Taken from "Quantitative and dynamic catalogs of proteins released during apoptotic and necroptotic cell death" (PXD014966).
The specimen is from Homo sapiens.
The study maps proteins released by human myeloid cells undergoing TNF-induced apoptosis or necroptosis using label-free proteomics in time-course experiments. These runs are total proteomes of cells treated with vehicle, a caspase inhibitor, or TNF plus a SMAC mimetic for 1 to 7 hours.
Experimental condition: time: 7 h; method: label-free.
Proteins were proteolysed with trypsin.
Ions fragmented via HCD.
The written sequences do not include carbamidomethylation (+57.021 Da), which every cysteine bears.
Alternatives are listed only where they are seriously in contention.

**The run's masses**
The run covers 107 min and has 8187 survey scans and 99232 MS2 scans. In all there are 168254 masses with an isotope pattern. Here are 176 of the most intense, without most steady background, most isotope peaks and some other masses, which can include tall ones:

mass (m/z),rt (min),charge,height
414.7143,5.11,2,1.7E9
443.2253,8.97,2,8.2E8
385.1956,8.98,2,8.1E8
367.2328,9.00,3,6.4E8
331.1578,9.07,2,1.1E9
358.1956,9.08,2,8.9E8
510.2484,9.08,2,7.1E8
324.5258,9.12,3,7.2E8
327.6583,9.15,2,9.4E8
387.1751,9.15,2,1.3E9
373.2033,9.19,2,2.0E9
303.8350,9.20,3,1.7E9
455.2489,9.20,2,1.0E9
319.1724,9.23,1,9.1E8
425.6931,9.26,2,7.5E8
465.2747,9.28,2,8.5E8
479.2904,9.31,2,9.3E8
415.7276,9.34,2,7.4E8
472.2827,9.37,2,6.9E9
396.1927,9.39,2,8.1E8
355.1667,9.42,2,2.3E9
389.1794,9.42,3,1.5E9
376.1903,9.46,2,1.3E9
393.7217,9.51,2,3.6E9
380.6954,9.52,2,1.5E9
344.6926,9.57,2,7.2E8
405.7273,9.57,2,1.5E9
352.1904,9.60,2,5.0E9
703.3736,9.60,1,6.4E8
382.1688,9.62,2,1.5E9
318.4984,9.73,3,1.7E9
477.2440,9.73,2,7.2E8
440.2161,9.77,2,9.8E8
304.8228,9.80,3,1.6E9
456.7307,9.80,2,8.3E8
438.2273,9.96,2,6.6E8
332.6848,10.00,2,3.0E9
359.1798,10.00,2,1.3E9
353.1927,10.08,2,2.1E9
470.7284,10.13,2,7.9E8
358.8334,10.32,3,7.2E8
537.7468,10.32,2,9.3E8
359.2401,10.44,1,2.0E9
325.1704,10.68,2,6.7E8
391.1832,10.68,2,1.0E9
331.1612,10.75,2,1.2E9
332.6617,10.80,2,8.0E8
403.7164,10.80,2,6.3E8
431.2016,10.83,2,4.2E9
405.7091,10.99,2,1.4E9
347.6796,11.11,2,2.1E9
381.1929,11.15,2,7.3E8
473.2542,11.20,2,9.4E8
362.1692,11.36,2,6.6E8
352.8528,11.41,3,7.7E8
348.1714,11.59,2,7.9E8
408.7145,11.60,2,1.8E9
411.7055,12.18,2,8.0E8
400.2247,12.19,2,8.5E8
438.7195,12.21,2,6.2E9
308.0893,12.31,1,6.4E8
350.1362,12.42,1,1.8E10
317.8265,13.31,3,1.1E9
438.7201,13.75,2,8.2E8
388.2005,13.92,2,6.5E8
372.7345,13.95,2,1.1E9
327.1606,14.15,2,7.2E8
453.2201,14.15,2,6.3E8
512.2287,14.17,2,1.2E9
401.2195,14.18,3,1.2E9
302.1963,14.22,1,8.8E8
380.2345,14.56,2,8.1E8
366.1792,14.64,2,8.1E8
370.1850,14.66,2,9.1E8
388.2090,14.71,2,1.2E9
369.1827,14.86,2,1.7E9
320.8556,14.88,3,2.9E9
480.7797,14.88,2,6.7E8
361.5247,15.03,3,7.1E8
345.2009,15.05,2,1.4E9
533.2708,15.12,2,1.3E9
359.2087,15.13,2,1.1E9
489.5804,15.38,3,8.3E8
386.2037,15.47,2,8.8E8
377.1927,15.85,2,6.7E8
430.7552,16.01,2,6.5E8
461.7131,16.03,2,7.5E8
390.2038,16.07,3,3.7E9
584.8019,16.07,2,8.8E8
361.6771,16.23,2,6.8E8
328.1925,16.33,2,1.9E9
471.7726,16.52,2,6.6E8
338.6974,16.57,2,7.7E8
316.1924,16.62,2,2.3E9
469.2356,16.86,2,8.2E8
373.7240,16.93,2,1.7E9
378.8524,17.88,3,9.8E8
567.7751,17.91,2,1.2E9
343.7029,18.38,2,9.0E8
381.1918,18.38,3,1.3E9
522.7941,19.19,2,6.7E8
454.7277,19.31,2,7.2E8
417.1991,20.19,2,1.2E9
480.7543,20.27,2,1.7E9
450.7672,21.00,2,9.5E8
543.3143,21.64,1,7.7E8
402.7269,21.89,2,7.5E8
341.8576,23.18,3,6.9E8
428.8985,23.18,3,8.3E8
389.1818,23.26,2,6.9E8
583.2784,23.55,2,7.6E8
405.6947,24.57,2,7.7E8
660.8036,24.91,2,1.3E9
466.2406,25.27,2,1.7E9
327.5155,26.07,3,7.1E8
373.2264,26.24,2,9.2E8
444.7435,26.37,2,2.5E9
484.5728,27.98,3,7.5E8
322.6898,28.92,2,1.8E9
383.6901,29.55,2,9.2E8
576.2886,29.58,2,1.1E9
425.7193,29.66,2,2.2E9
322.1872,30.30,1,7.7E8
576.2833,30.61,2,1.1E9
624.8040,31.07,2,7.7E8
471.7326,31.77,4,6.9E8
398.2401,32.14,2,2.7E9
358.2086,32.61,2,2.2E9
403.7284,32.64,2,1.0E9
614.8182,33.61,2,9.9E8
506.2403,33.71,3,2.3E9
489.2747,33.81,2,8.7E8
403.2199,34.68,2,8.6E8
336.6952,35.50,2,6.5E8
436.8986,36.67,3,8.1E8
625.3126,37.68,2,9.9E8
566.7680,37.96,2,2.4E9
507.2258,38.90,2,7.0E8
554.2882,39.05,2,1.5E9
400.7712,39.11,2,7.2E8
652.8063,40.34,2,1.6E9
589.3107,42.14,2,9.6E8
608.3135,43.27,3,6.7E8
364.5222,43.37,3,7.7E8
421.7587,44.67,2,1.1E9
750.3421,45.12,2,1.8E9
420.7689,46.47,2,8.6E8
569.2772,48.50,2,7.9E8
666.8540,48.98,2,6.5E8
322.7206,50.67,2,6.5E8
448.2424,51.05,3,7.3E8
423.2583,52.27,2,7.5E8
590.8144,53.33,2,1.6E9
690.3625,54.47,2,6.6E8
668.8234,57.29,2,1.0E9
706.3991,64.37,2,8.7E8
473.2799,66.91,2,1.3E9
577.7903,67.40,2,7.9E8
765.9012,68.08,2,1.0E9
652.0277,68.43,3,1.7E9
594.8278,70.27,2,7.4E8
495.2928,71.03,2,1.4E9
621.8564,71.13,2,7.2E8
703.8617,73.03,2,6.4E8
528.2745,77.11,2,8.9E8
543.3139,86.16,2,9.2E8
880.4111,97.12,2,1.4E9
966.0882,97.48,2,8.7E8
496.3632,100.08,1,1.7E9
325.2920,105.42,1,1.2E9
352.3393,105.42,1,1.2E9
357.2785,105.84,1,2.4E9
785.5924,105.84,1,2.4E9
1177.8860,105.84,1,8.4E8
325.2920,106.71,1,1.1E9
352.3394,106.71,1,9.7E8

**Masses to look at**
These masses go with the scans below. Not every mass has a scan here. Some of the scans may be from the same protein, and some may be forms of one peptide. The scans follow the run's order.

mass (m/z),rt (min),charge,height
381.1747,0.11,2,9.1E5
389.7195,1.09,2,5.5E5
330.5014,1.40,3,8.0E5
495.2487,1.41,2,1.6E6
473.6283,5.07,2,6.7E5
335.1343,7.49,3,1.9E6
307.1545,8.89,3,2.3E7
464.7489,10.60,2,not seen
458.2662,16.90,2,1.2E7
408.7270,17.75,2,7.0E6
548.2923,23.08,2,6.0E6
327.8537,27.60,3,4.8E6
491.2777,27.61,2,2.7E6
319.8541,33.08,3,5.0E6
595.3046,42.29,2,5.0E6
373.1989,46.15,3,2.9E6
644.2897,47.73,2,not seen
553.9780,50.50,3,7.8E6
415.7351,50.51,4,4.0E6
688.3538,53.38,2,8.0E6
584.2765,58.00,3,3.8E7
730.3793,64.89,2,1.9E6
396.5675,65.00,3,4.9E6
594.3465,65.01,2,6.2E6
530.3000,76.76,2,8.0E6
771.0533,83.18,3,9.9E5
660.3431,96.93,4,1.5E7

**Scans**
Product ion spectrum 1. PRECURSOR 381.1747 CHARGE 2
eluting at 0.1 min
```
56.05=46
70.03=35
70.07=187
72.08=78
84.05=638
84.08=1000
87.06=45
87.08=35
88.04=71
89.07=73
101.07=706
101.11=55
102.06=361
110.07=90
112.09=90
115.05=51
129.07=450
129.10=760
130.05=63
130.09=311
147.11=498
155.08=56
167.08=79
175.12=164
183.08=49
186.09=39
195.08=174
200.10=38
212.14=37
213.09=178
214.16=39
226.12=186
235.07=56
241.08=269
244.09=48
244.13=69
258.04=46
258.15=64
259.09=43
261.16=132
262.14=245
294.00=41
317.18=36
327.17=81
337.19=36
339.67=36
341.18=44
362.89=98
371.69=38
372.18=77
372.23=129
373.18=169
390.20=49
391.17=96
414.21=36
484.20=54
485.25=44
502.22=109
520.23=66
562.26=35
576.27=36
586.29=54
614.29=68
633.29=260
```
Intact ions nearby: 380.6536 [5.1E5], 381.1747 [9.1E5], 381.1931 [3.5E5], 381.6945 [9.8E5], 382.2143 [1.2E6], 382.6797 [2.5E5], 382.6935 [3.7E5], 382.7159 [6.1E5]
Candidates, best first:
#1 GAGGEENK (95%)
From: Signal recognition particle subunit SRP68 (SRP68, Q9UHB9)
Assigned peaks: 84.05 -> imm(E-H2O) | 84.08 -> imm(K-NH3) | 87.06 -> imm(N) | 101.07 -> a2 | 101.11 -> imm(K) | 102.06 -> imm(E) | 129.07 -> b2 | 129.10 -> y1-H2O | 130.09 -> y1-NH3 | 147.11 -> y1 | 186.09 -> b3 | 244.09 -> int(GGE) | 244.13 -> y2-NH3 | 261.16 -> y2 | 373.18 -> y3-NH3 | 390.20 -> y3 | 502.22 -> y4-NH3 | 576.27 -> y5 | 633.29 -> y6

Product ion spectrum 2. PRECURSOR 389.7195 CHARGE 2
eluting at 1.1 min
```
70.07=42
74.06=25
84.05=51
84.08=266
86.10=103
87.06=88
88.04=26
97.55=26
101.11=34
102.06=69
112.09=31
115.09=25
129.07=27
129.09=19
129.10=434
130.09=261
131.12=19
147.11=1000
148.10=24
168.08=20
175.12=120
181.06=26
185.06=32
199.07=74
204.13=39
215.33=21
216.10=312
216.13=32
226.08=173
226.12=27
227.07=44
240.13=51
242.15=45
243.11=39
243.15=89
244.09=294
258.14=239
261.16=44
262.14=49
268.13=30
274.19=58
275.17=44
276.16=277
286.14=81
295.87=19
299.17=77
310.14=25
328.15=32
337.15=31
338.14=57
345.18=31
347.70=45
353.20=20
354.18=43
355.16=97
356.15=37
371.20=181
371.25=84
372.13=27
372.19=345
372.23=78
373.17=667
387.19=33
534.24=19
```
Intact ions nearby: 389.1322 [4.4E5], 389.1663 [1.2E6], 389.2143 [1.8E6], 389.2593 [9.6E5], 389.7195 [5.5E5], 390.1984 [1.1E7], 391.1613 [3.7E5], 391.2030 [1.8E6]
Candidates, best first: none found

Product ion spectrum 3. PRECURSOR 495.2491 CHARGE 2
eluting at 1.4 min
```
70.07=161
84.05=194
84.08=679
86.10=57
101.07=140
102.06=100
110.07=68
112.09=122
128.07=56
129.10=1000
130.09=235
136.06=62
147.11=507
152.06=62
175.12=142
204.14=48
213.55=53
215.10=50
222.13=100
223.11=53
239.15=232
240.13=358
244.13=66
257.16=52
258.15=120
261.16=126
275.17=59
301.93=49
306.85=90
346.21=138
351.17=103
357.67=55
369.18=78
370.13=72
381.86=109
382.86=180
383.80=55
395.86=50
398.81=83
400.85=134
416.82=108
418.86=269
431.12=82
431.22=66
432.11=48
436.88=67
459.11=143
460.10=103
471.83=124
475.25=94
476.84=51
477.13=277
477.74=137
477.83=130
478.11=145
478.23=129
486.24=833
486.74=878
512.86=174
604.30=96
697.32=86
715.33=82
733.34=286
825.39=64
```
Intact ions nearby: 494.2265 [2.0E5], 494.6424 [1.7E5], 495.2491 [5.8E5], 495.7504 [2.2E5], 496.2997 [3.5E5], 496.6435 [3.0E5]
Candidates, best first:
#1 QKEEEAQK (99%)
From: Protein FAM107B (FAM107B, Q9H098)
Assigned peaks: 84.05 -> imm(E-H2O) | 84.08 -> imm(K-NH3) | 101.07 -> a1 | 102.06 -> imm(E) | 129.10 -> y1-H2O | 130.09 -> y1-NH3 | 147.11 -> y1 | 239.15 -> b2-H2O | 240.13 -> b2-NH3 | 257.16 -> b2 | 258.15 -> y2-NH3 | 275.17 -> y2 | 346.21 -> y3 | 369.18 -> b3-NH3 | 431.22 -> y7^2 | 475.25 -> y4 | 486.24 -> precursor-H2O^2 | 486.74 -> precursor-NH3^2 | 604.30 -> y5 | 697.32 -> b6-H2O | 715.33 -> b6 | 733.34 -> y6

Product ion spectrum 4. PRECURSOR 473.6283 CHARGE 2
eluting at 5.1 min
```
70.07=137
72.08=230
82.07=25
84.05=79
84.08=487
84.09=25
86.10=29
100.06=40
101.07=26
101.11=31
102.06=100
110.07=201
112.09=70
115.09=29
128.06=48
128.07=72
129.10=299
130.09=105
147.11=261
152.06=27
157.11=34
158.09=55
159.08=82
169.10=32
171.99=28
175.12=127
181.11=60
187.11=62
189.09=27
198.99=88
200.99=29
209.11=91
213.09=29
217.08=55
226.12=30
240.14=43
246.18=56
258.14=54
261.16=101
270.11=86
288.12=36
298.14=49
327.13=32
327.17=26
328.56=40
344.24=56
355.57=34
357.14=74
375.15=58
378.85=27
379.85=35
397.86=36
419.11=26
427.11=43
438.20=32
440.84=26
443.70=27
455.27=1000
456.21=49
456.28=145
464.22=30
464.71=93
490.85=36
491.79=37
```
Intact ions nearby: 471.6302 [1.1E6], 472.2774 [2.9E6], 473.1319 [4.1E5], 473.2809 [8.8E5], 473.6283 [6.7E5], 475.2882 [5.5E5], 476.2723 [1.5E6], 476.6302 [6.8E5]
Candidates, best first: none found

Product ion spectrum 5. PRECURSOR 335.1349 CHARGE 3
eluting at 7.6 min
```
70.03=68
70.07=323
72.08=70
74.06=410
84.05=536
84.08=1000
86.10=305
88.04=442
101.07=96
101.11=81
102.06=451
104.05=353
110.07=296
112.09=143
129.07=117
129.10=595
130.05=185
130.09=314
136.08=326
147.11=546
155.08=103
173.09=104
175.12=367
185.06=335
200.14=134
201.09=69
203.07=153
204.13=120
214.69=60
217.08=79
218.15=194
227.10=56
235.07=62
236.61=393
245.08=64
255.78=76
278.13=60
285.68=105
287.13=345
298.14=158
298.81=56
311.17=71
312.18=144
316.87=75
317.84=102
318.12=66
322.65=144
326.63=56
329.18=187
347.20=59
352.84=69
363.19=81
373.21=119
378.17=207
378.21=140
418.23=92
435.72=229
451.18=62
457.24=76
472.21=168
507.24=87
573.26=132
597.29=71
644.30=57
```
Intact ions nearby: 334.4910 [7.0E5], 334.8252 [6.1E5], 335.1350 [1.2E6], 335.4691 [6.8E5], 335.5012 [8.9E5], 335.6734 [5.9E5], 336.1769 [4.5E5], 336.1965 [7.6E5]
Candidates, best first:
#1 DDEATHCR (98%)
From: RUN and FYVE domain-containing protein 1 (RUFY1, Q96T51)
Assigned peaks: 74.06 -> imm(T) | 84.05 -> imm(E-H2O) | 88.04 -> a1 | 102.06 -> imm(E) | 110.07 -> imm(H) | 112.09 -> imm(R-NH3) | 175.12 -> y1 | 203.07 -> a2 | 236.61 -> y3^2 | 278.13 -> y4-H2O^2 | 287.13 -> y4^2 | 318.12 -> y2-NH3 | 322.65 -> y5^2 | 378.17 -> y6-H2O^2 | 472.21 -> y3 | 573.26 -> y4 | 644.30 -> y5

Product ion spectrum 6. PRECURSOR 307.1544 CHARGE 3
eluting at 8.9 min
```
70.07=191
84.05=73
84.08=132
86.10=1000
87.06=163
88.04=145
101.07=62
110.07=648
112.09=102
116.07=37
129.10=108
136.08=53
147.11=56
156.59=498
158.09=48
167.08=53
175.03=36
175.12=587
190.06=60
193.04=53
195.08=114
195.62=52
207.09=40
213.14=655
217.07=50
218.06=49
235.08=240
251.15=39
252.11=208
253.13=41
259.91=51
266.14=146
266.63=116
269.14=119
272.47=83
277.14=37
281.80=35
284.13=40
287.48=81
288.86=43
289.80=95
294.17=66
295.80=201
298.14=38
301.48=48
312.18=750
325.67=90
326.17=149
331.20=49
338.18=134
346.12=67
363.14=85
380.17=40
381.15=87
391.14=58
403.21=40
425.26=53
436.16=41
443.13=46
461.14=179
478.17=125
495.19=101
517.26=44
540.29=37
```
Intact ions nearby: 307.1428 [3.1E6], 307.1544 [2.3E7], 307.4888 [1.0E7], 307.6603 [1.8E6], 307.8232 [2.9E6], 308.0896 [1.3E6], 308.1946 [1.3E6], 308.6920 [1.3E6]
Candidates, best first:
#1 NHQDLHR (99%)
From: Protein FAM107B (FAM107B, Q9H098)
Assigned peaks: 84.05 -> imm(Q-NH3) | 86.10 -> imm(L/I) | 87.06 -> a1 | 88.04 -> imm(D) | 101.07 -> imm(Q) | 110.07 -> imm(H) | 112.09 -> imm(R-NH3) | 156.59 -> y2^2 | 158.09 -> y1-NH3 | 175.12 -> y1 | 213.14 -> y3^2 | 235.08 -> b2-NH3 | 251.15 -> int(LH) | 252.11 -> b2 | 269.14 -> y6^3 | 294.17 -> y2-H2O | 301.48 -> precursor-NH3^3 | 312.18 -> y2 | 325.67 -> y5-H2O^2 | 326.17 -> y5-NH3^2 | 363.14 -> b3-NH3 | 380.17 -> b3 | 381.15 -> int(HQD) | 403.21 -> y6^2 | 425.26 -> y3 | 478.17 -> b4-NH3 | 495.19 -> b4 | 540.29 -> y4

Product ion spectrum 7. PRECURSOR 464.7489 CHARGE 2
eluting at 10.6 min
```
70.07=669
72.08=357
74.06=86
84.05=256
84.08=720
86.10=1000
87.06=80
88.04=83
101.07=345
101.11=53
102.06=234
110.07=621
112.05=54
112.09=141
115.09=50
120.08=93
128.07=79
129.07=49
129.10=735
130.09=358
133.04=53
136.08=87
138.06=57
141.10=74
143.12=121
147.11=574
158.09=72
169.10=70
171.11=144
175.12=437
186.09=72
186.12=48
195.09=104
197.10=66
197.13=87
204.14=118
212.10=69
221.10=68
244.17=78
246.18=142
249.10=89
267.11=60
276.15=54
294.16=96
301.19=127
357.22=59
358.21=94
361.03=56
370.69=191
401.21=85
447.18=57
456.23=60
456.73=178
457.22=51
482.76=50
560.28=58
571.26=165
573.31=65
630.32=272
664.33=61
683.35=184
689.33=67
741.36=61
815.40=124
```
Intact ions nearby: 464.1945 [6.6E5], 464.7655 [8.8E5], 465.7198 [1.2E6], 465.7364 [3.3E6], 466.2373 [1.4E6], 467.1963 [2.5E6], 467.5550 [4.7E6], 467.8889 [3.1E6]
Candidates, best first:
#1 LGQGSGQGPK (90%)
From: EF-hand calcium-binding domain-containing protein 4B (CRACR2A, Q9BSW2)
Assigned peaks: 70.07 -> imm(P) | 84.05 -> imm(Q-NH3) | 84.08 -> imm(K-NH3) | 86.10 -> imm(L/I) | 101.07 -> imm(Q) | 101.11 -> imm(K) | 129.10 -> y1-H2O | 130.09 -> y1-NH3 | 143.12 -> a2 | 147.11 -> y1 | 171.11 -> b2 | 244.17 -> y2 | 301.19 -> y3 | 370.69 -> y8-H2O^2 | 456.23 -> precursor-NH3^2 | 630.32 -> y7 | 741.36 -> y8-NH3 | 815.40 -> y9
Probable co-eluting peptide: HGVYNPNK, charge 2, m/z 464.74; its peaks: 195.09 -> b2 | 294.16 -> b3 | 358.21 -> y3 | 457.22 -> b4 | 571.26 -> b5

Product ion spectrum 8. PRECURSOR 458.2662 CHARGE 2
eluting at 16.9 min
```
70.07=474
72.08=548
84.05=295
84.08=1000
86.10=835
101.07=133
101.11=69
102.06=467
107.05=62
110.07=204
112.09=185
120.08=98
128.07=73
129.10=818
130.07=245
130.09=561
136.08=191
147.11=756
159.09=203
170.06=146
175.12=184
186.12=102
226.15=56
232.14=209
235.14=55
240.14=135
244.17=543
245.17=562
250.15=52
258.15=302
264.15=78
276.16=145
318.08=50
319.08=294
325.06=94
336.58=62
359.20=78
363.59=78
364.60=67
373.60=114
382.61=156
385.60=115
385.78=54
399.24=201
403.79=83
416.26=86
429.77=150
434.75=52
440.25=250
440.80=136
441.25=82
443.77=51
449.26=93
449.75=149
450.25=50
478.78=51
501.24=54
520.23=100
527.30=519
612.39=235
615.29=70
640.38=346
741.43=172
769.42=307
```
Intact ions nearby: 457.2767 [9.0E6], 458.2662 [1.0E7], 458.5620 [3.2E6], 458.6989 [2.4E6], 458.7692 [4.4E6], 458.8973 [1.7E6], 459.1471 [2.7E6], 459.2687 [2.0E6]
Candidates, best first:
#1 RLEQLEK (85%)
From: Girdin (CCDC88A, Q3V6T2)
Assigned peaks: 84.05 -> imm(E-H2O) | 84.08 -> imm(K-NH3) | 86.10 -> imm(L/I) | 101.07 -> imm(Q) | 101.11 -> imm(K) | 102.06 -> imm(E) | 112.09 -> imm(R-NH3) | 129.10 -> y1-H2O | 130.09 -> y1-NH3 | 147.11 -> y1 | 258.15 -> y2-H2O | 264.15 -> b4^2 | 276.16 -> y2 | 399.24 -> b3 | 449.26 -> precursor-H2O^2 | 449.75 -> precursor-NH3^2 | 527.30 -> b4 | 612.39 -> a5 | 640.38 -> b5 | 741.43 -> a6 | 769.42 -> b6

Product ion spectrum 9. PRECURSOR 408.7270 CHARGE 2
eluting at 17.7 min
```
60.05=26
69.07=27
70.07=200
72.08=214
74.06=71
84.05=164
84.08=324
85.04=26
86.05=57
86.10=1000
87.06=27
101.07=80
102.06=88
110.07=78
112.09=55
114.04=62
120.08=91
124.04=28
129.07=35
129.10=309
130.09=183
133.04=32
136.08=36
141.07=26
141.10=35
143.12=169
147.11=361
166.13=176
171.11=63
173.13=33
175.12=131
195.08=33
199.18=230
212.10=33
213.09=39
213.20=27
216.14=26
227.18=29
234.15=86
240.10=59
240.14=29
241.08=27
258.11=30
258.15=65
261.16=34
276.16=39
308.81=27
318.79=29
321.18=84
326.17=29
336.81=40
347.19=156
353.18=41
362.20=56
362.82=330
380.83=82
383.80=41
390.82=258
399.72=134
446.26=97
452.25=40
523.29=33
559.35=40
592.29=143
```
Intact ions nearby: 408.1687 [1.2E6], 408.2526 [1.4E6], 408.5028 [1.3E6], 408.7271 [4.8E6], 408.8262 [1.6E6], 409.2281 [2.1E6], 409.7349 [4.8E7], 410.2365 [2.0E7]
Candidates, best first:
#1 QEIVAEK (99%)
From: Coronin-1C (CORO1C, Q9ULV4)
Assigned peaks: 72.08 -> imm(V) | 84.05 -> imm(E-H2O) | 84.08 -> imm(K-NH3) | 86.10 -> imm(L/I) | 101.07 -> a1 | 102.06 -> imm(E) | 129.10 -> y1-H2O | 130.09 -> y1-NH3 | 147.11 -> y1 | 240.10 -> b2-H2O | 241.08 -> b2-NH3 | 258.11 -> b2 | 258.15 -> y2-H2O | 276.16 -> y2 | 347.19 -> y3 | 353.18 -> b3-H2O | 399.72 -> precursor-H2O^2 | 446.26 -> y4 | 452.25 -> b4-H2O | 523.29 -> b5-H2O | 559.35 -> y5

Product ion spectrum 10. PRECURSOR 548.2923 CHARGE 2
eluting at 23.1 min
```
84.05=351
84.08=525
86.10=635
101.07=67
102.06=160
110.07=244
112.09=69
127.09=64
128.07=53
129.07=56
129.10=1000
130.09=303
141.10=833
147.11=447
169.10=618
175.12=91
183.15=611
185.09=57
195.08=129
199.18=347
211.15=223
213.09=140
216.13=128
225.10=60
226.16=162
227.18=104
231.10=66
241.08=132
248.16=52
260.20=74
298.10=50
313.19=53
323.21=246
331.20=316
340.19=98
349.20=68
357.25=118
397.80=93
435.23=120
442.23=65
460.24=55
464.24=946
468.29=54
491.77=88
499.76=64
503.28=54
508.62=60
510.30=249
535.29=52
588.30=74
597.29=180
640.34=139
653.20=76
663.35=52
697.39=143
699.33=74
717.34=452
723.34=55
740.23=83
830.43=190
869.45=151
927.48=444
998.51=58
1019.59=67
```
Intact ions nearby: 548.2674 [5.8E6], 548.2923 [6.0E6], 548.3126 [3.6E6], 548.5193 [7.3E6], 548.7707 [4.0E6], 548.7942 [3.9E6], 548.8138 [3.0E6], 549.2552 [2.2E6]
Candidates, best first: no peptide assigned

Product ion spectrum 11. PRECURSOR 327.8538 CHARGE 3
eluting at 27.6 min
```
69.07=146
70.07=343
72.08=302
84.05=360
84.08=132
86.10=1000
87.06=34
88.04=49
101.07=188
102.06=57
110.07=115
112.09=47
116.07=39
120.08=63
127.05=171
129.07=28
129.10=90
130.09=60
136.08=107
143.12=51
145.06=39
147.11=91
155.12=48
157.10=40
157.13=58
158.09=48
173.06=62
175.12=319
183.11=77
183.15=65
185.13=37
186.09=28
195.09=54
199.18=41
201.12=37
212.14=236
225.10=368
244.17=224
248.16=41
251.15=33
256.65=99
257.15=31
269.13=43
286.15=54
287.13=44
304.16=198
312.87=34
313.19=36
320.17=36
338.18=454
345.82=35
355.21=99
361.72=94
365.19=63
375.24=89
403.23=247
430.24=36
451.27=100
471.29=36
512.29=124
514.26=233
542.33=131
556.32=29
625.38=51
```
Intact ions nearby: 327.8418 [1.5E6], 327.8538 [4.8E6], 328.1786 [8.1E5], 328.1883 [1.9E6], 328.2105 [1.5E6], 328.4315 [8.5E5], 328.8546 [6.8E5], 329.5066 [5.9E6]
Candidates, best first:
#1 SHLIQVER (99%)
From: Mitotic spindle assembly checkpoint protein MAD1 (MAD1L1, Q9Y6D9)
Assigned peaks: 72.08 -> imm(V) | 84.05 -> imm(E-H2O) | 86.10 -> imm(L/I) | 101.07 -> imm(Q) | 102.06 -> imm(E) | 110.07 -> imm(H) | 112.09 -> imm(R-NH3) | 158.09 -> y1-NH3 | 175.12 -> y1 | 225.10 -> b2 | 251.15 -> int(HL) | 286.15 -> y2-H2O | 287.13 -> y2-NH3 | 304.16 -> y2 | 320.17 -> b3-H2O | 338.18 -> b3 | 403.23 -> y3 | 451.27 -> b4 | 514.26 -> y4-NH3

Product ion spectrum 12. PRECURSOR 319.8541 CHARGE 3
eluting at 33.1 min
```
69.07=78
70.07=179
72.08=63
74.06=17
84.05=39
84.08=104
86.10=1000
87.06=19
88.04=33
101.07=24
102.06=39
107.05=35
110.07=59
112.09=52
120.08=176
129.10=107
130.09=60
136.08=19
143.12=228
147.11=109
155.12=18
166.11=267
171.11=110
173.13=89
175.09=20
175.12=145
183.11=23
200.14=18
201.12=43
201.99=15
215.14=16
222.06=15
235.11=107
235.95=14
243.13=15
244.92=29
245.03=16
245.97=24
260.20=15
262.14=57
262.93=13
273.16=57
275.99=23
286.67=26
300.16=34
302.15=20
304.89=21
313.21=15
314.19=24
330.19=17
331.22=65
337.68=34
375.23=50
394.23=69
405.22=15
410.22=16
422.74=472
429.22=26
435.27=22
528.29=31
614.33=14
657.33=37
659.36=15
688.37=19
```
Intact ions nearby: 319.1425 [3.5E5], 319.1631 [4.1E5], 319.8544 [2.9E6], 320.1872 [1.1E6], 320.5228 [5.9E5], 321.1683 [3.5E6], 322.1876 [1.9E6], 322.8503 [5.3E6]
Candidates, best first:
#1 IGLEVDRR (99%)
From: YTH domain-containing protein 1 (YTHDC1, Q96MU7)
Assigned peaks: 72.08 -> imm(V) | 84.05 -> imm(E-H2O) | 86.10 -> imm(L/I) | 88.04 -> imm(D) | 102.06 -> imm(E) | 112.09 -> imm(R-NH3) | 143.12 -> a2 | 166.11 -> y2^2 | 171.11 -> b2 | 175.12 -> y1 | 215.14 -> int(LE-CO) | 243.13 -> int(LE) | 273.16 -> y4^2 | 300.16 -> int(GLE) | 313.21 -> y2-H2O | 314.19 -> y2-NH3 | 331.22 -> y2 | 337.68 -> y5^2 | 394.23 -> y6^2 | 422.74 -> y7^2 | 429.22 -> y3-NH3 | 528.29 -> y4-NH3 | 657.33 -> y5-NH3

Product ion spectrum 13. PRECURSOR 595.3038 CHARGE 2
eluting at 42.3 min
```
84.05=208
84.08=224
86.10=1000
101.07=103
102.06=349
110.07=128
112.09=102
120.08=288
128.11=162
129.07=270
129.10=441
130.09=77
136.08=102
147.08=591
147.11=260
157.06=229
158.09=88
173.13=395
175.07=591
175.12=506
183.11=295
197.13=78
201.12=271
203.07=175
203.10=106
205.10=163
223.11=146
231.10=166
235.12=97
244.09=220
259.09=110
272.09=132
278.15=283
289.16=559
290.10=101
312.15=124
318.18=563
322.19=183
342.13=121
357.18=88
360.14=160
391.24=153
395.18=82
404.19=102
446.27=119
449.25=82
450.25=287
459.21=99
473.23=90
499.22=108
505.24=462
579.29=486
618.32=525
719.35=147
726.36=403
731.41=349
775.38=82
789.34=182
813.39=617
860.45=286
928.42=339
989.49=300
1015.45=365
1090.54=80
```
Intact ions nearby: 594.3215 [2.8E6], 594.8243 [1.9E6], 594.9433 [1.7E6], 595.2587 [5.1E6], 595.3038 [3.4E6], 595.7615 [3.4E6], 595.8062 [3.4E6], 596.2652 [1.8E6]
Candidates, best first:
#1 VTEELLTDNR (90%)
From: Signal recognition particle subunit SRP68 (SRP68, Q9UHB9)
Assigned peaks: 84.05 -> imm(E-H2O) | 86.10 -> imm(L/I) | 102.06 -> imm(E) | 112.09 -> imm(R-NH3) | 158.09 -> y1-NH3 | 173.13 -> a2 | 175.12 -> y1 | 183.11 -> b2-H2O | 201.12 -> b2 | 289.16 -> y2 | 312.15 -> b3-H2O | 342.13 -> int(TEE-H2O) | 360.14 -> int(TEE) | 404.19 -> y3 | 459.21 -> b4 | 473.23 -> int(TEEL) | 505.24 -> y4 | 618.32 -> y5 | 731.41 -> y6 | 860.45 -> y7 | 989.49 -> y8 | 1090.54 -> y9
Probable co-eluting peptide: SSSDSFEQFR, charge 2, m/z 595.26; its peaks: 175.07 -> b2 | 322.19 -> y2 | 450.25 -> y3 | 579.29 -> y4 | 726.36 -> y5 | 813.39 -> y6 | 928.42 -> y7 | 1015.45 -> y8

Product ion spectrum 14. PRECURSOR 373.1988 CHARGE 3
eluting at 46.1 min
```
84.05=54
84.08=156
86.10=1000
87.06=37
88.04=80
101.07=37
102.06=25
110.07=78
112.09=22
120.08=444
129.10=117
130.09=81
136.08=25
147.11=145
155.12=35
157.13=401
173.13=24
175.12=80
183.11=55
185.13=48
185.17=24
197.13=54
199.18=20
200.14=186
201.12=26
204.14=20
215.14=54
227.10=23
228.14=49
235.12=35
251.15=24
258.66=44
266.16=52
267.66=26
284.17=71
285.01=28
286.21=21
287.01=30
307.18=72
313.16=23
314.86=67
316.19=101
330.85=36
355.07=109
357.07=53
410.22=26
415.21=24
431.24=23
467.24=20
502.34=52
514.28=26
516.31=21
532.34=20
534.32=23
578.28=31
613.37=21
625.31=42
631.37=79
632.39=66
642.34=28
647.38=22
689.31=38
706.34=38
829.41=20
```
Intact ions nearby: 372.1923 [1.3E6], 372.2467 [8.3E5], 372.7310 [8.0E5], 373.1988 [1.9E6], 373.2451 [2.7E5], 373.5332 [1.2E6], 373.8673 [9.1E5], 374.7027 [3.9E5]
Candidates, best first:
#1 AINLQM[Oxidation]FHK (99%)
From: RUN and FYVE domain-containing protein 1 (RUFY1, Q96T51)
Assigned peaks: 84.05 -> imm(Q-NH3) | 84.08 -> imm(K-NH3) | 86.10 -> imm(L/I) | 87.06 -> imm(N) | 101.07 -> imm(Q) | 110.07 -> imm(H) | 120.08 -> imm(F) | 129.10 -> y1-H2O | 130.09 -> y1-NH3 | 147.11 -> y1 | 157.13 -> a2 | 185.13 -> b2 | 200.14 -> int(IN-CO) | 228.14 -> int(IN) | 266.16 -> y2-H2O | 284.17 -> y2 | 410.22 -> y6^2 | 431.24 -> y3 | 467.24 -> y7^2 | 514.28 -> y4-CH4SO | 578.28 -> y4 | 642.34 -> y5-CH4SO | 689.31 -> y5-NH3 | 706.34 -> y5

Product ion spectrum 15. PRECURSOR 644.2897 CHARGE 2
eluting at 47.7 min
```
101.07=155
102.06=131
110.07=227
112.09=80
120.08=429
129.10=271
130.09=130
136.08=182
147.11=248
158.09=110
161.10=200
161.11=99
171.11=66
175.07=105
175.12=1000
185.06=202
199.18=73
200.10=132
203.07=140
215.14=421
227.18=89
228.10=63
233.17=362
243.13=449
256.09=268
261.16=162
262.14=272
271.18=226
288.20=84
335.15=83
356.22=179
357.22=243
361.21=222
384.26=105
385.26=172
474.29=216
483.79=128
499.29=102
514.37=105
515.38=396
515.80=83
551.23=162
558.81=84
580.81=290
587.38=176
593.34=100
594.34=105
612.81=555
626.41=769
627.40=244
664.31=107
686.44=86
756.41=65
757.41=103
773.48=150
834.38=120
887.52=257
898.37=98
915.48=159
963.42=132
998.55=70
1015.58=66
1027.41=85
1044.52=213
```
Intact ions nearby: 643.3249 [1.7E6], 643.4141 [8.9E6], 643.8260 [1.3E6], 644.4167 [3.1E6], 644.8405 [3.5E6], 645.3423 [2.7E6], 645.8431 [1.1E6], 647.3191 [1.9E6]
Candidates, best first:
#1 LFESM[Oxidation]LSECR (99%)
From: Signal recognition particle subunit SRP68 (SRP68, Q9UHB9)
Assigned peaks: 102.06 -> imm(E) | 112.09 -> imm(R-NH3) | 120.08 -> imm(F) | 158.09 -> y1-NH3 | 175.12 -> y1 | 233.17 -> a2 | 261.16 -> b2 | 335.15 -> y2 | 551.23 -> y4 | 664.31 -> y5 | 834.38 -> y7-CH4SO | 898.37 -> y7 | 963.42 -> y8-CH4SO | 1027.41 -> y8
Probable co-eluting peptide: DSAQNSVIIVDK, charge 2, m/z 644.84; its peaks: 147.11 -> y1 | 203.07 -> b2 | 262.14 -> y2 | 361.21 -> y3 | 474.29 -> y4 | 587.38 -> y5 | 773.48 -> y7 | 887.52 -> y8 | 1015.58 -> y9

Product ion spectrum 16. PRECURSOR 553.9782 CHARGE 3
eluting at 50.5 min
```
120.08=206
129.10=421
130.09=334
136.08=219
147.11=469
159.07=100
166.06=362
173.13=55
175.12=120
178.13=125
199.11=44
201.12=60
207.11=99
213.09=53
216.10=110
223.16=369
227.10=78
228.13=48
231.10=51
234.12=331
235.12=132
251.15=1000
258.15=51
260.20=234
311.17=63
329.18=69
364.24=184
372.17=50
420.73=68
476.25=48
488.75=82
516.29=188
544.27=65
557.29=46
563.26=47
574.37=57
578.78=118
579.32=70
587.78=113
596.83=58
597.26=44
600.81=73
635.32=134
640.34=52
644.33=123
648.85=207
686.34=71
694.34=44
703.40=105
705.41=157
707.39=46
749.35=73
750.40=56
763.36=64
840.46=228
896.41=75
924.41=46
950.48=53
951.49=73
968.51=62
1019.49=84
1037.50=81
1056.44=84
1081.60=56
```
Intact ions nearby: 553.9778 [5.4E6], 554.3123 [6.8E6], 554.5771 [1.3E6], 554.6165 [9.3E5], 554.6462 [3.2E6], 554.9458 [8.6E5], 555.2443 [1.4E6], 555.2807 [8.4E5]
Candidates, best first:
#1 LHISQLQHENSILK (99%)
From: Dynactin subunit 1 (DCTN1, Q14203)
Assigned peaks: 129.10 -> y1-H2O | 130.09 -> y1-NH3 | 147.11 -> y1 | 173.13 -> int(IS-CO) | 201.12 -> int(IS) | 216.10 -> int(SQ) | 223.16 -> a2 | 251.15 -> b2 | 260.20 -> y2 | 311.17 -> int(ISQ-H2O) | 329.18 -> int(ISQ) | 364.24 -> b3 | 420.73 -> y7^2 | 476.25 -> y8-NH3^2 | 516.29 -> y13^3 | 596.83 -> y10-NH3^2 | 600.81 -> b10^2 | 635.32 -> b11-H2O^2 | 640.34 -> y11-NH3^2 | 644.33 -> b11^2 | 648.85 -> y11^2 | 703.40 -> y6 | 840.46 -> y7 | 951.49 -> y8-NH3 | 968.51 -> y8 | 1081.60 -> y9

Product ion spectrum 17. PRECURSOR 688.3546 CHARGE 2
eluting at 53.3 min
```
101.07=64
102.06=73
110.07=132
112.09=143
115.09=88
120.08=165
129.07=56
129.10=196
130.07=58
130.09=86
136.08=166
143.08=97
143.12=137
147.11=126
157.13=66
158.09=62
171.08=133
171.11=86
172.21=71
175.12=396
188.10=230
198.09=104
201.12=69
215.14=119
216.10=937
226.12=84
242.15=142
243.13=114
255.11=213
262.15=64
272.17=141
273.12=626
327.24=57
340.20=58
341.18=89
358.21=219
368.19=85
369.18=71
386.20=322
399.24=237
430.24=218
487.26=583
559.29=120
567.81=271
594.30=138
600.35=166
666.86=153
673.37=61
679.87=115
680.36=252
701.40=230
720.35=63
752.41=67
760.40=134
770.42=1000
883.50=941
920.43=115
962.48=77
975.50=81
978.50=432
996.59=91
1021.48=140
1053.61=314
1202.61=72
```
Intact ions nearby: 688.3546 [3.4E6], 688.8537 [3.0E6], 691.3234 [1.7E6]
Candidates, best first:
#1 LAGLTCSGAEGLAR (90%)
From: Mitochondrial coenzyme A diphosphatase NUDT8 (NUDT8, Q8WV74)
Assigned peaks: 102.06 -> imm(E) | 112.09 -> imm(R-NH3) | 157.13 -> a2 | 158.09 -> y1-NH3 | 175.12 -> y1 | 242.15 -> b3 | 399.24 -> y4-NH3 | 673.37 -> y7 | 760.40 -> y8 | 920.43 -> y9 | 1021.48 -> y10

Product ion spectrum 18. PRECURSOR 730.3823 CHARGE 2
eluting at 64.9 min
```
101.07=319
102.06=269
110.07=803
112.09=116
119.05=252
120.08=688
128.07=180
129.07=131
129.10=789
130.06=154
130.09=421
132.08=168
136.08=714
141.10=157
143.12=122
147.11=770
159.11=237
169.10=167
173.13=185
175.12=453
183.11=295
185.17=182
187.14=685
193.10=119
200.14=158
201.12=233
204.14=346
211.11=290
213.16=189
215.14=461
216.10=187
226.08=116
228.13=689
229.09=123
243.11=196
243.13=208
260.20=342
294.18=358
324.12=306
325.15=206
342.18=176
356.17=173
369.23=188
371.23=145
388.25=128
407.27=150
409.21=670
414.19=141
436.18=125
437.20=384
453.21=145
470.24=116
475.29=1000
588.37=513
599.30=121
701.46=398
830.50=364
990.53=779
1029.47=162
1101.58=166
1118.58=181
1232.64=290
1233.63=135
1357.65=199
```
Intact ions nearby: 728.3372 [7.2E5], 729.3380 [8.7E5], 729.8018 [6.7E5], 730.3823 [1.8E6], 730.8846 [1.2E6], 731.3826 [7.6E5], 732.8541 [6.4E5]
Candidates, best first:
#1 LNNQCELLSQLK (99%)
From: Girdin (CCDC88A, Q3V6T2)
Assigned peaks: 101.07 -> imm(Q) | 102.06 -> imm(E) | 129.10 -> y1-H2O | 130.09 -> y1-NH3 | 147.11 -> y1 | 200.14 -> a2 | 211.11 -> b2-NH3 | 228.13 -> b2 | 260.20 -> y2 | 325.15 -> b3-NH3 | 342.18 -> b3 | 371.23 -> y3-NH3 | 388.25 -> y3 | 453.21 -> b4-NH3 | 470.24 -> b4 | 475.29 -> y4 | 588.37 -> y5 | 701.46 -> y6 | 830.50 -> y7 | 990.53 -> y8 | 1118.58 -> y9 | 1232.64 -> y10

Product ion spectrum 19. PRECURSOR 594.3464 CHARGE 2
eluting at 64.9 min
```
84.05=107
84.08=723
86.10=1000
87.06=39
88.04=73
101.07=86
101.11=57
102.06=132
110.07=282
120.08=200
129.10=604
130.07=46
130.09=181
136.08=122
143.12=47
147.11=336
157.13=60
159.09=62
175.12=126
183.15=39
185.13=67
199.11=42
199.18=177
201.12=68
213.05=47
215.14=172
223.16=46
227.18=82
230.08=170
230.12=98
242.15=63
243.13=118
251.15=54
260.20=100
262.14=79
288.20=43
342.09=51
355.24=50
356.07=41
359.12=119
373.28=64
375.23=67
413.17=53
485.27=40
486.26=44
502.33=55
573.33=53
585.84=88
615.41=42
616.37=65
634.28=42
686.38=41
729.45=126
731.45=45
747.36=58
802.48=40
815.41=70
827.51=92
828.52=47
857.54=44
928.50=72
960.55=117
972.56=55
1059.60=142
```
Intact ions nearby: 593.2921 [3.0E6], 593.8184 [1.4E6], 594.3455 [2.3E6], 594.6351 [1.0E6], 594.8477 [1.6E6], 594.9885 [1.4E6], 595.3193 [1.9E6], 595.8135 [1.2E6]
Candidates, best first:
#1 KSDLEIELLK (99%)
From: Protein FAM107B (FAM107B, Q9H098)
Assigned peaks: 84.05 -> imm(E-H2O) | 84.08 -> imm(K-NH3) | 86.10 -> imm(L/I) | 88.04 -> imm(D) | 101.11 -> a1 | 102.06 -> imm(E) | 129.10 -> y1-H2O | 130.09 -> y1-NH3 | 147.11 -> y1 | 199.11 -> b2-NH3 | 260.20 -> y2 | 373.28 -> y3 | 485.27 -> int(LEIE) | 502.33 -> y4 | 585.84 -> precursor-NH3^2 | 615.41 -> y5 | 686.38 -> b6 | 815.41 -> b7 | 857.54 -> y7 | 928.50 -> b8 | 972.56 -> y8 | 1059.60 -> y9
Probable co-eluting peptide: DNEVLLQIDK, charge 2, m/z 593.82; its peaks: 230.08 -> b2 | 262.14 -> y2 | 359.12 -> b3 | 375.23 -> y3 | 616.37 -> y5 | 729.45 -> y6 | 828.52 -> y7

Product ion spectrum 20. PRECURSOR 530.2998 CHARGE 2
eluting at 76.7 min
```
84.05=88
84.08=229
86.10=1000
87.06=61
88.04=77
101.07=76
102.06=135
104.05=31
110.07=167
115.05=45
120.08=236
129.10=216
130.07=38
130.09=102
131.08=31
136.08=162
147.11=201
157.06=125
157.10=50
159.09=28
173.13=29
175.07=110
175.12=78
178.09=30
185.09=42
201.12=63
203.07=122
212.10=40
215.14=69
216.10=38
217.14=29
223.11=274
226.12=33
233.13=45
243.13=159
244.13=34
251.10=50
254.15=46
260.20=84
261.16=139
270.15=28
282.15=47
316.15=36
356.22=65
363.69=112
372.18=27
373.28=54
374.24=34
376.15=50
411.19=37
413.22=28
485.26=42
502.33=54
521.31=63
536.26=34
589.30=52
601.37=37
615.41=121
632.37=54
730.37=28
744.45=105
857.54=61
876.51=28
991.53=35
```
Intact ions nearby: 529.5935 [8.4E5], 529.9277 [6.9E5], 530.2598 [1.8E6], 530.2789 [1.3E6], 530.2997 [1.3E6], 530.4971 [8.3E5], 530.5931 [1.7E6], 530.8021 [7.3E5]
Compared with scan 19, this peptide measures about 128.09 Da lighter. Recurring here: that scan's y1, y2, y3, y4, y5 and y7.
Candidates, best first:
#1 SDLEIELLK (99%)
From: Protein FAM107B (FAM107B, Q9H098)
Assigned peaks: 84.05 -> imm(E-H2O) | 84.08 -> imm(K-NH3) | 86.10 -> imm(L/I) | 88.04 -> imm(D) | 102.06 -> imm(E) | 129.10 -> y1-H2O | 130.09 -> y1-NH3 | 147.11 -> y1 | 175.07 -> a2 | 203.07 -> b2 | 260.20 -> y2 | 316.15 -> b3 | 356.22 -> int(LEI) | 373.28 -> y3 | 485.26 -> int(LEIE) | 502.33 -> y4 | 615.41 -> y5 | 744.45 -> y6 | 857.54 -> y7

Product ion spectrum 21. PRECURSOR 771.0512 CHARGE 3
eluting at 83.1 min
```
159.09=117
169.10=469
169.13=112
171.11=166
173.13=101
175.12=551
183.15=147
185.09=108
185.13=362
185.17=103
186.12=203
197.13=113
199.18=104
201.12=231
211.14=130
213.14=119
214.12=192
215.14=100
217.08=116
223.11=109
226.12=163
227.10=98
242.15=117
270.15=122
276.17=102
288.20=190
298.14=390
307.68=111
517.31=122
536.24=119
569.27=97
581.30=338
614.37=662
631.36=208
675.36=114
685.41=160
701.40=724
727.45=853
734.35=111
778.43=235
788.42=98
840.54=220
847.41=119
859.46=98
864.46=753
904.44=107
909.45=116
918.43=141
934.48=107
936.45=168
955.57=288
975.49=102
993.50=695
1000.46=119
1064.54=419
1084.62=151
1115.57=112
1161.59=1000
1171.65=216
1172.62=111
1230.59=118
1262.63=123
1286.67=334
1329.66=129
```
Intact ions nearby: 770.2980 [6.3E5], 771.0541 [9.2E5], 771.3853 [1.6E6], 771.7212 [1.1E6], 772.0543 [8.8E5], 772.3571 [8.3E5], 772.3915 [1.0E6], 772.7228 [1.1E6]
Candidates, best first:
#1 AILGSYDSELTPAEYSPQLTR (99%)
From: Mitotic spindle assembly checkpoint protein MAD1 (MAD1L1, Q9Y6D9)
Assigned peaks: 169.10 -> int(PA) | 171.11 -> int(LG) | 175.12 -> y1 | 185.09 -> int(SP) | 185.13 -> b2 | 186.12 -> y3-H2O^2 | 197.13 -> int(LT-H2O) | 215.14 -> int(LT) | 217.08 -> int(SE) | 226.12 -> int(PQ) | 242.15 -> int(QL) | 270.15 -> int(TPA) | 276.17 -> y2 | 298.14 -> int(PAE) | 307.68 -> y5^2 | 517.31 -> y4 | 581.30 -> y10^2 | 614.37 -> y5 | 701.40 -> y6 | 864.46 -> y7 | 975.49 -> y8-H2O | 993.50 -> y8 | 1064.54 -> y9 | 1161.59 -> y10

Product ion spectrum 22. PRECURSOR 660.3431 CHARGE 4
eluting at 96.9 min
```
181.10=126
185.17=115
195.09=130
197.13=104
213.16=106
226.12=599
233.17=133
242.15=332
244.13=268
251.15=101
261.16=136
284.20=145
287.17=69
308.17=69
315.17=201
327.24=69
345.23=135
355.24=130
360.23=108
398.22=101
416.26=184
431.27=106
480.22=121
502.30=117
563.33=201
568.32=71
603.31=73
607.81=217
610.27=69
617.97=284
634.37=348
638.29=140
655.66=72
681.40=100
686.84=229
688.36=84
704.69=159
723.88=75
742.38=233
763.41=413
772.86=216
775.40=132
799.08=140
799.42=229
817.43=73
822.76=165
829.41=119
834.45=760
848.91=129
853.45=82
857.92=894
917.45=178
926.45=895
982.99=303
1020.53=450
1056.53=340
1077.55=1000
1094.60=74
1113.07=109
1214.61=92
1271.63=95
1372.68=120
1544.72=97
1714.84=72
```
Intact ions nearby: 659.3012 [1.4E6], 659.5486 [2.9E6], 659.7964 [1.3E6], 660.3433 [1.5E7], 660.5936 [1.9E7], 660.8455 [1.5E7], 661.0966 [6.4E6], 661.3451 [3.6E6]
Candidates, best first:
#1 ATAAVIFLHGLGDTGHGWAEAFAGIR (99%)
From: Acyl-protein thioesterase 1 (LYPLA1, O75608)
Assigned peaks: 185.17 -> int(VI-CO) | 195.09 -> int(HG) | 213.16 -> int(VI) | 226.12 -> b3-H2O | 233.17 -> int(IF-CO) | 242.15 -> int(AAV) | 244.13 -> b3 | 251.15 -> int(LH) | 261.16 -> int(IF) | 284.20 -> int(AVI) | 287.17 -> a4 | 308.17 -> int(LHG) | 315.17 -> b4 | 345.23 -> y3 | 355.24 -> int(AAVI) | 360.23 -> int(VIF) | 398.22 -> int(FLH) | 416.26 -> y4 | 431.27 -> int(AVIF) | 563.33 -> y5 | 607.81 -> y11^2 | 617.97 -> y18^3 | 634.37 -> y6 | 655.66 -> y19^3 | 686.84 -> y13^2 | 704.69 -> y20^3 | 742.38 -> y21^3 | 763.41 -> y7 | 772.86 -> y15^2 | 775.40 -> y22^3 | 799.08 -> y23^3 | 799.42 -> y23^3 M+1 | 817.43 -> y8-NH3 | 822.76 -> y24^3 | 829.41 -> y16^2 | 834.45 -> y8 | 848.91 -> y17-H2O^2 | 857.92 -> y17^2 | 917.45 -> y18-H2O^2 | 926.45 -> y18^2 | 982.99 -> y19^2 | 1020.53 -> y9 | 1056.53 -> y20^2 | 1077.55 -> y10 | 1113.07 -> y21^2 | 1214.61 -> y11 | 1271.63 -> y12 | 1372.68 -> y13 | 1544.72 -> y15 | 1714.84 -> y17

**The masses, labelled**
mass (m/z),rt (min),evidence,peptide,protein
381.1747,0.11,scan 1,GAGGEENK,SRP68
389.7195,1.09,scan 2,unknown,-
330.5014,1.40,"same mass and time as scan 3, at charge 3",QKEEEAQK,FAM107B
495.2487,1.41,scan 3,QKEEEAQK,FAM107B
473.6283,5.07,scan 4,unknown,-
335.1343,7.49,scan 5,DDEATHCR,RUFY1
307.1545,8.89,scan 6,NHQDLHR,FAM107B
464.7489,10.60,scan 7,LGQGSGQGPK,CRACR2A
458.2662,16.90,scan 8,RLEQLEK,CCDC88A
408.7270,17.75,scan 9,QEIVAEK,CORO1C
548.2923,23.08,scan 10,unknown,-
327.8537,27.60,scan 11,SHLIQVER,MAD1L1
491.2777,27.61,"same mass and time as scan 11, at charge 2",SHLIQVER,MAD1L1
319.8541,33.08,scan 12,IGLEVDRR,YTHDC1
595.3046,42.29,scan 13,VTEELLTDNR,SRP68
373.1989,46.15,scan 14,AINLQM[Oxidation]FHK,RUFY1
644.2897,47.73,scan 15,LFESM[Oxidation]LSECR,SRP68
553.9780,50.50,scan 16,LHISQLQHENSILK,DCTN1
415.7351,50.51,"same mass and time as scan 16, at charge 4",LHISQLQHENSILK,DCTN1
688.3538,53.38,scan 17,LAGLTCSGAEGLAR,NUDT8
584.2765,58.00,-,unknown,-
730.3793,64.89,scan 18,LNNQCELLSQLK,CCDC88A
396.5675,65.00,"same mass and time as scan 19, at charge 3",KSDLEIELLK,FAM107B
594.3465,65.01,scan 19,KSDLEIELLK,FAM107B
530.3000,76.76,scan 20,SDLEIELLK,FAM107B
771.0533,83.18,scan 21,AILGSYDSELTPAEYSPQLTR,MAD1L1
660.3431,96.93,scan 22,ATAAVIFLHGLGDTGHGWAEAFAGIR,LYPLA1

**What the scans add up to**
- Scans 1, 13 and 15: 3 peptides of Signal recognition particle subunit SRP68 (SRP68, Q9UHB9). These scans cover residues 32-39, 113-122 and 336-345 of its 627 residues.
- Scans 3, 6, 19 and 20: 4 peptides of Protein FAM107B (FAM107B, Q9H098). These scans cover residues 29-35, 68-75 and 77-86 of its 131 residues.
- Scans 5 and 14: 2 peptides of RUN and FYVE domain-containing protein 1 (RUFY1, Q96T51). These scans cover residues 461-469 and 642-649 of its 708 residues.
- Scans 8 and 18: 2 peptides of Girdin (CCDC88A, Q3V6T2). These scans cover residues 809-815 and 1306-1317 of its 1871 residues.
- Scans 11 and 21: 2 peptides of Mitotic spindle assembly checkpoint protein MAD1 (MAD1L1, Q9Y6D9). These scans cover residues 62-69 and 413-433 of its 718 residues.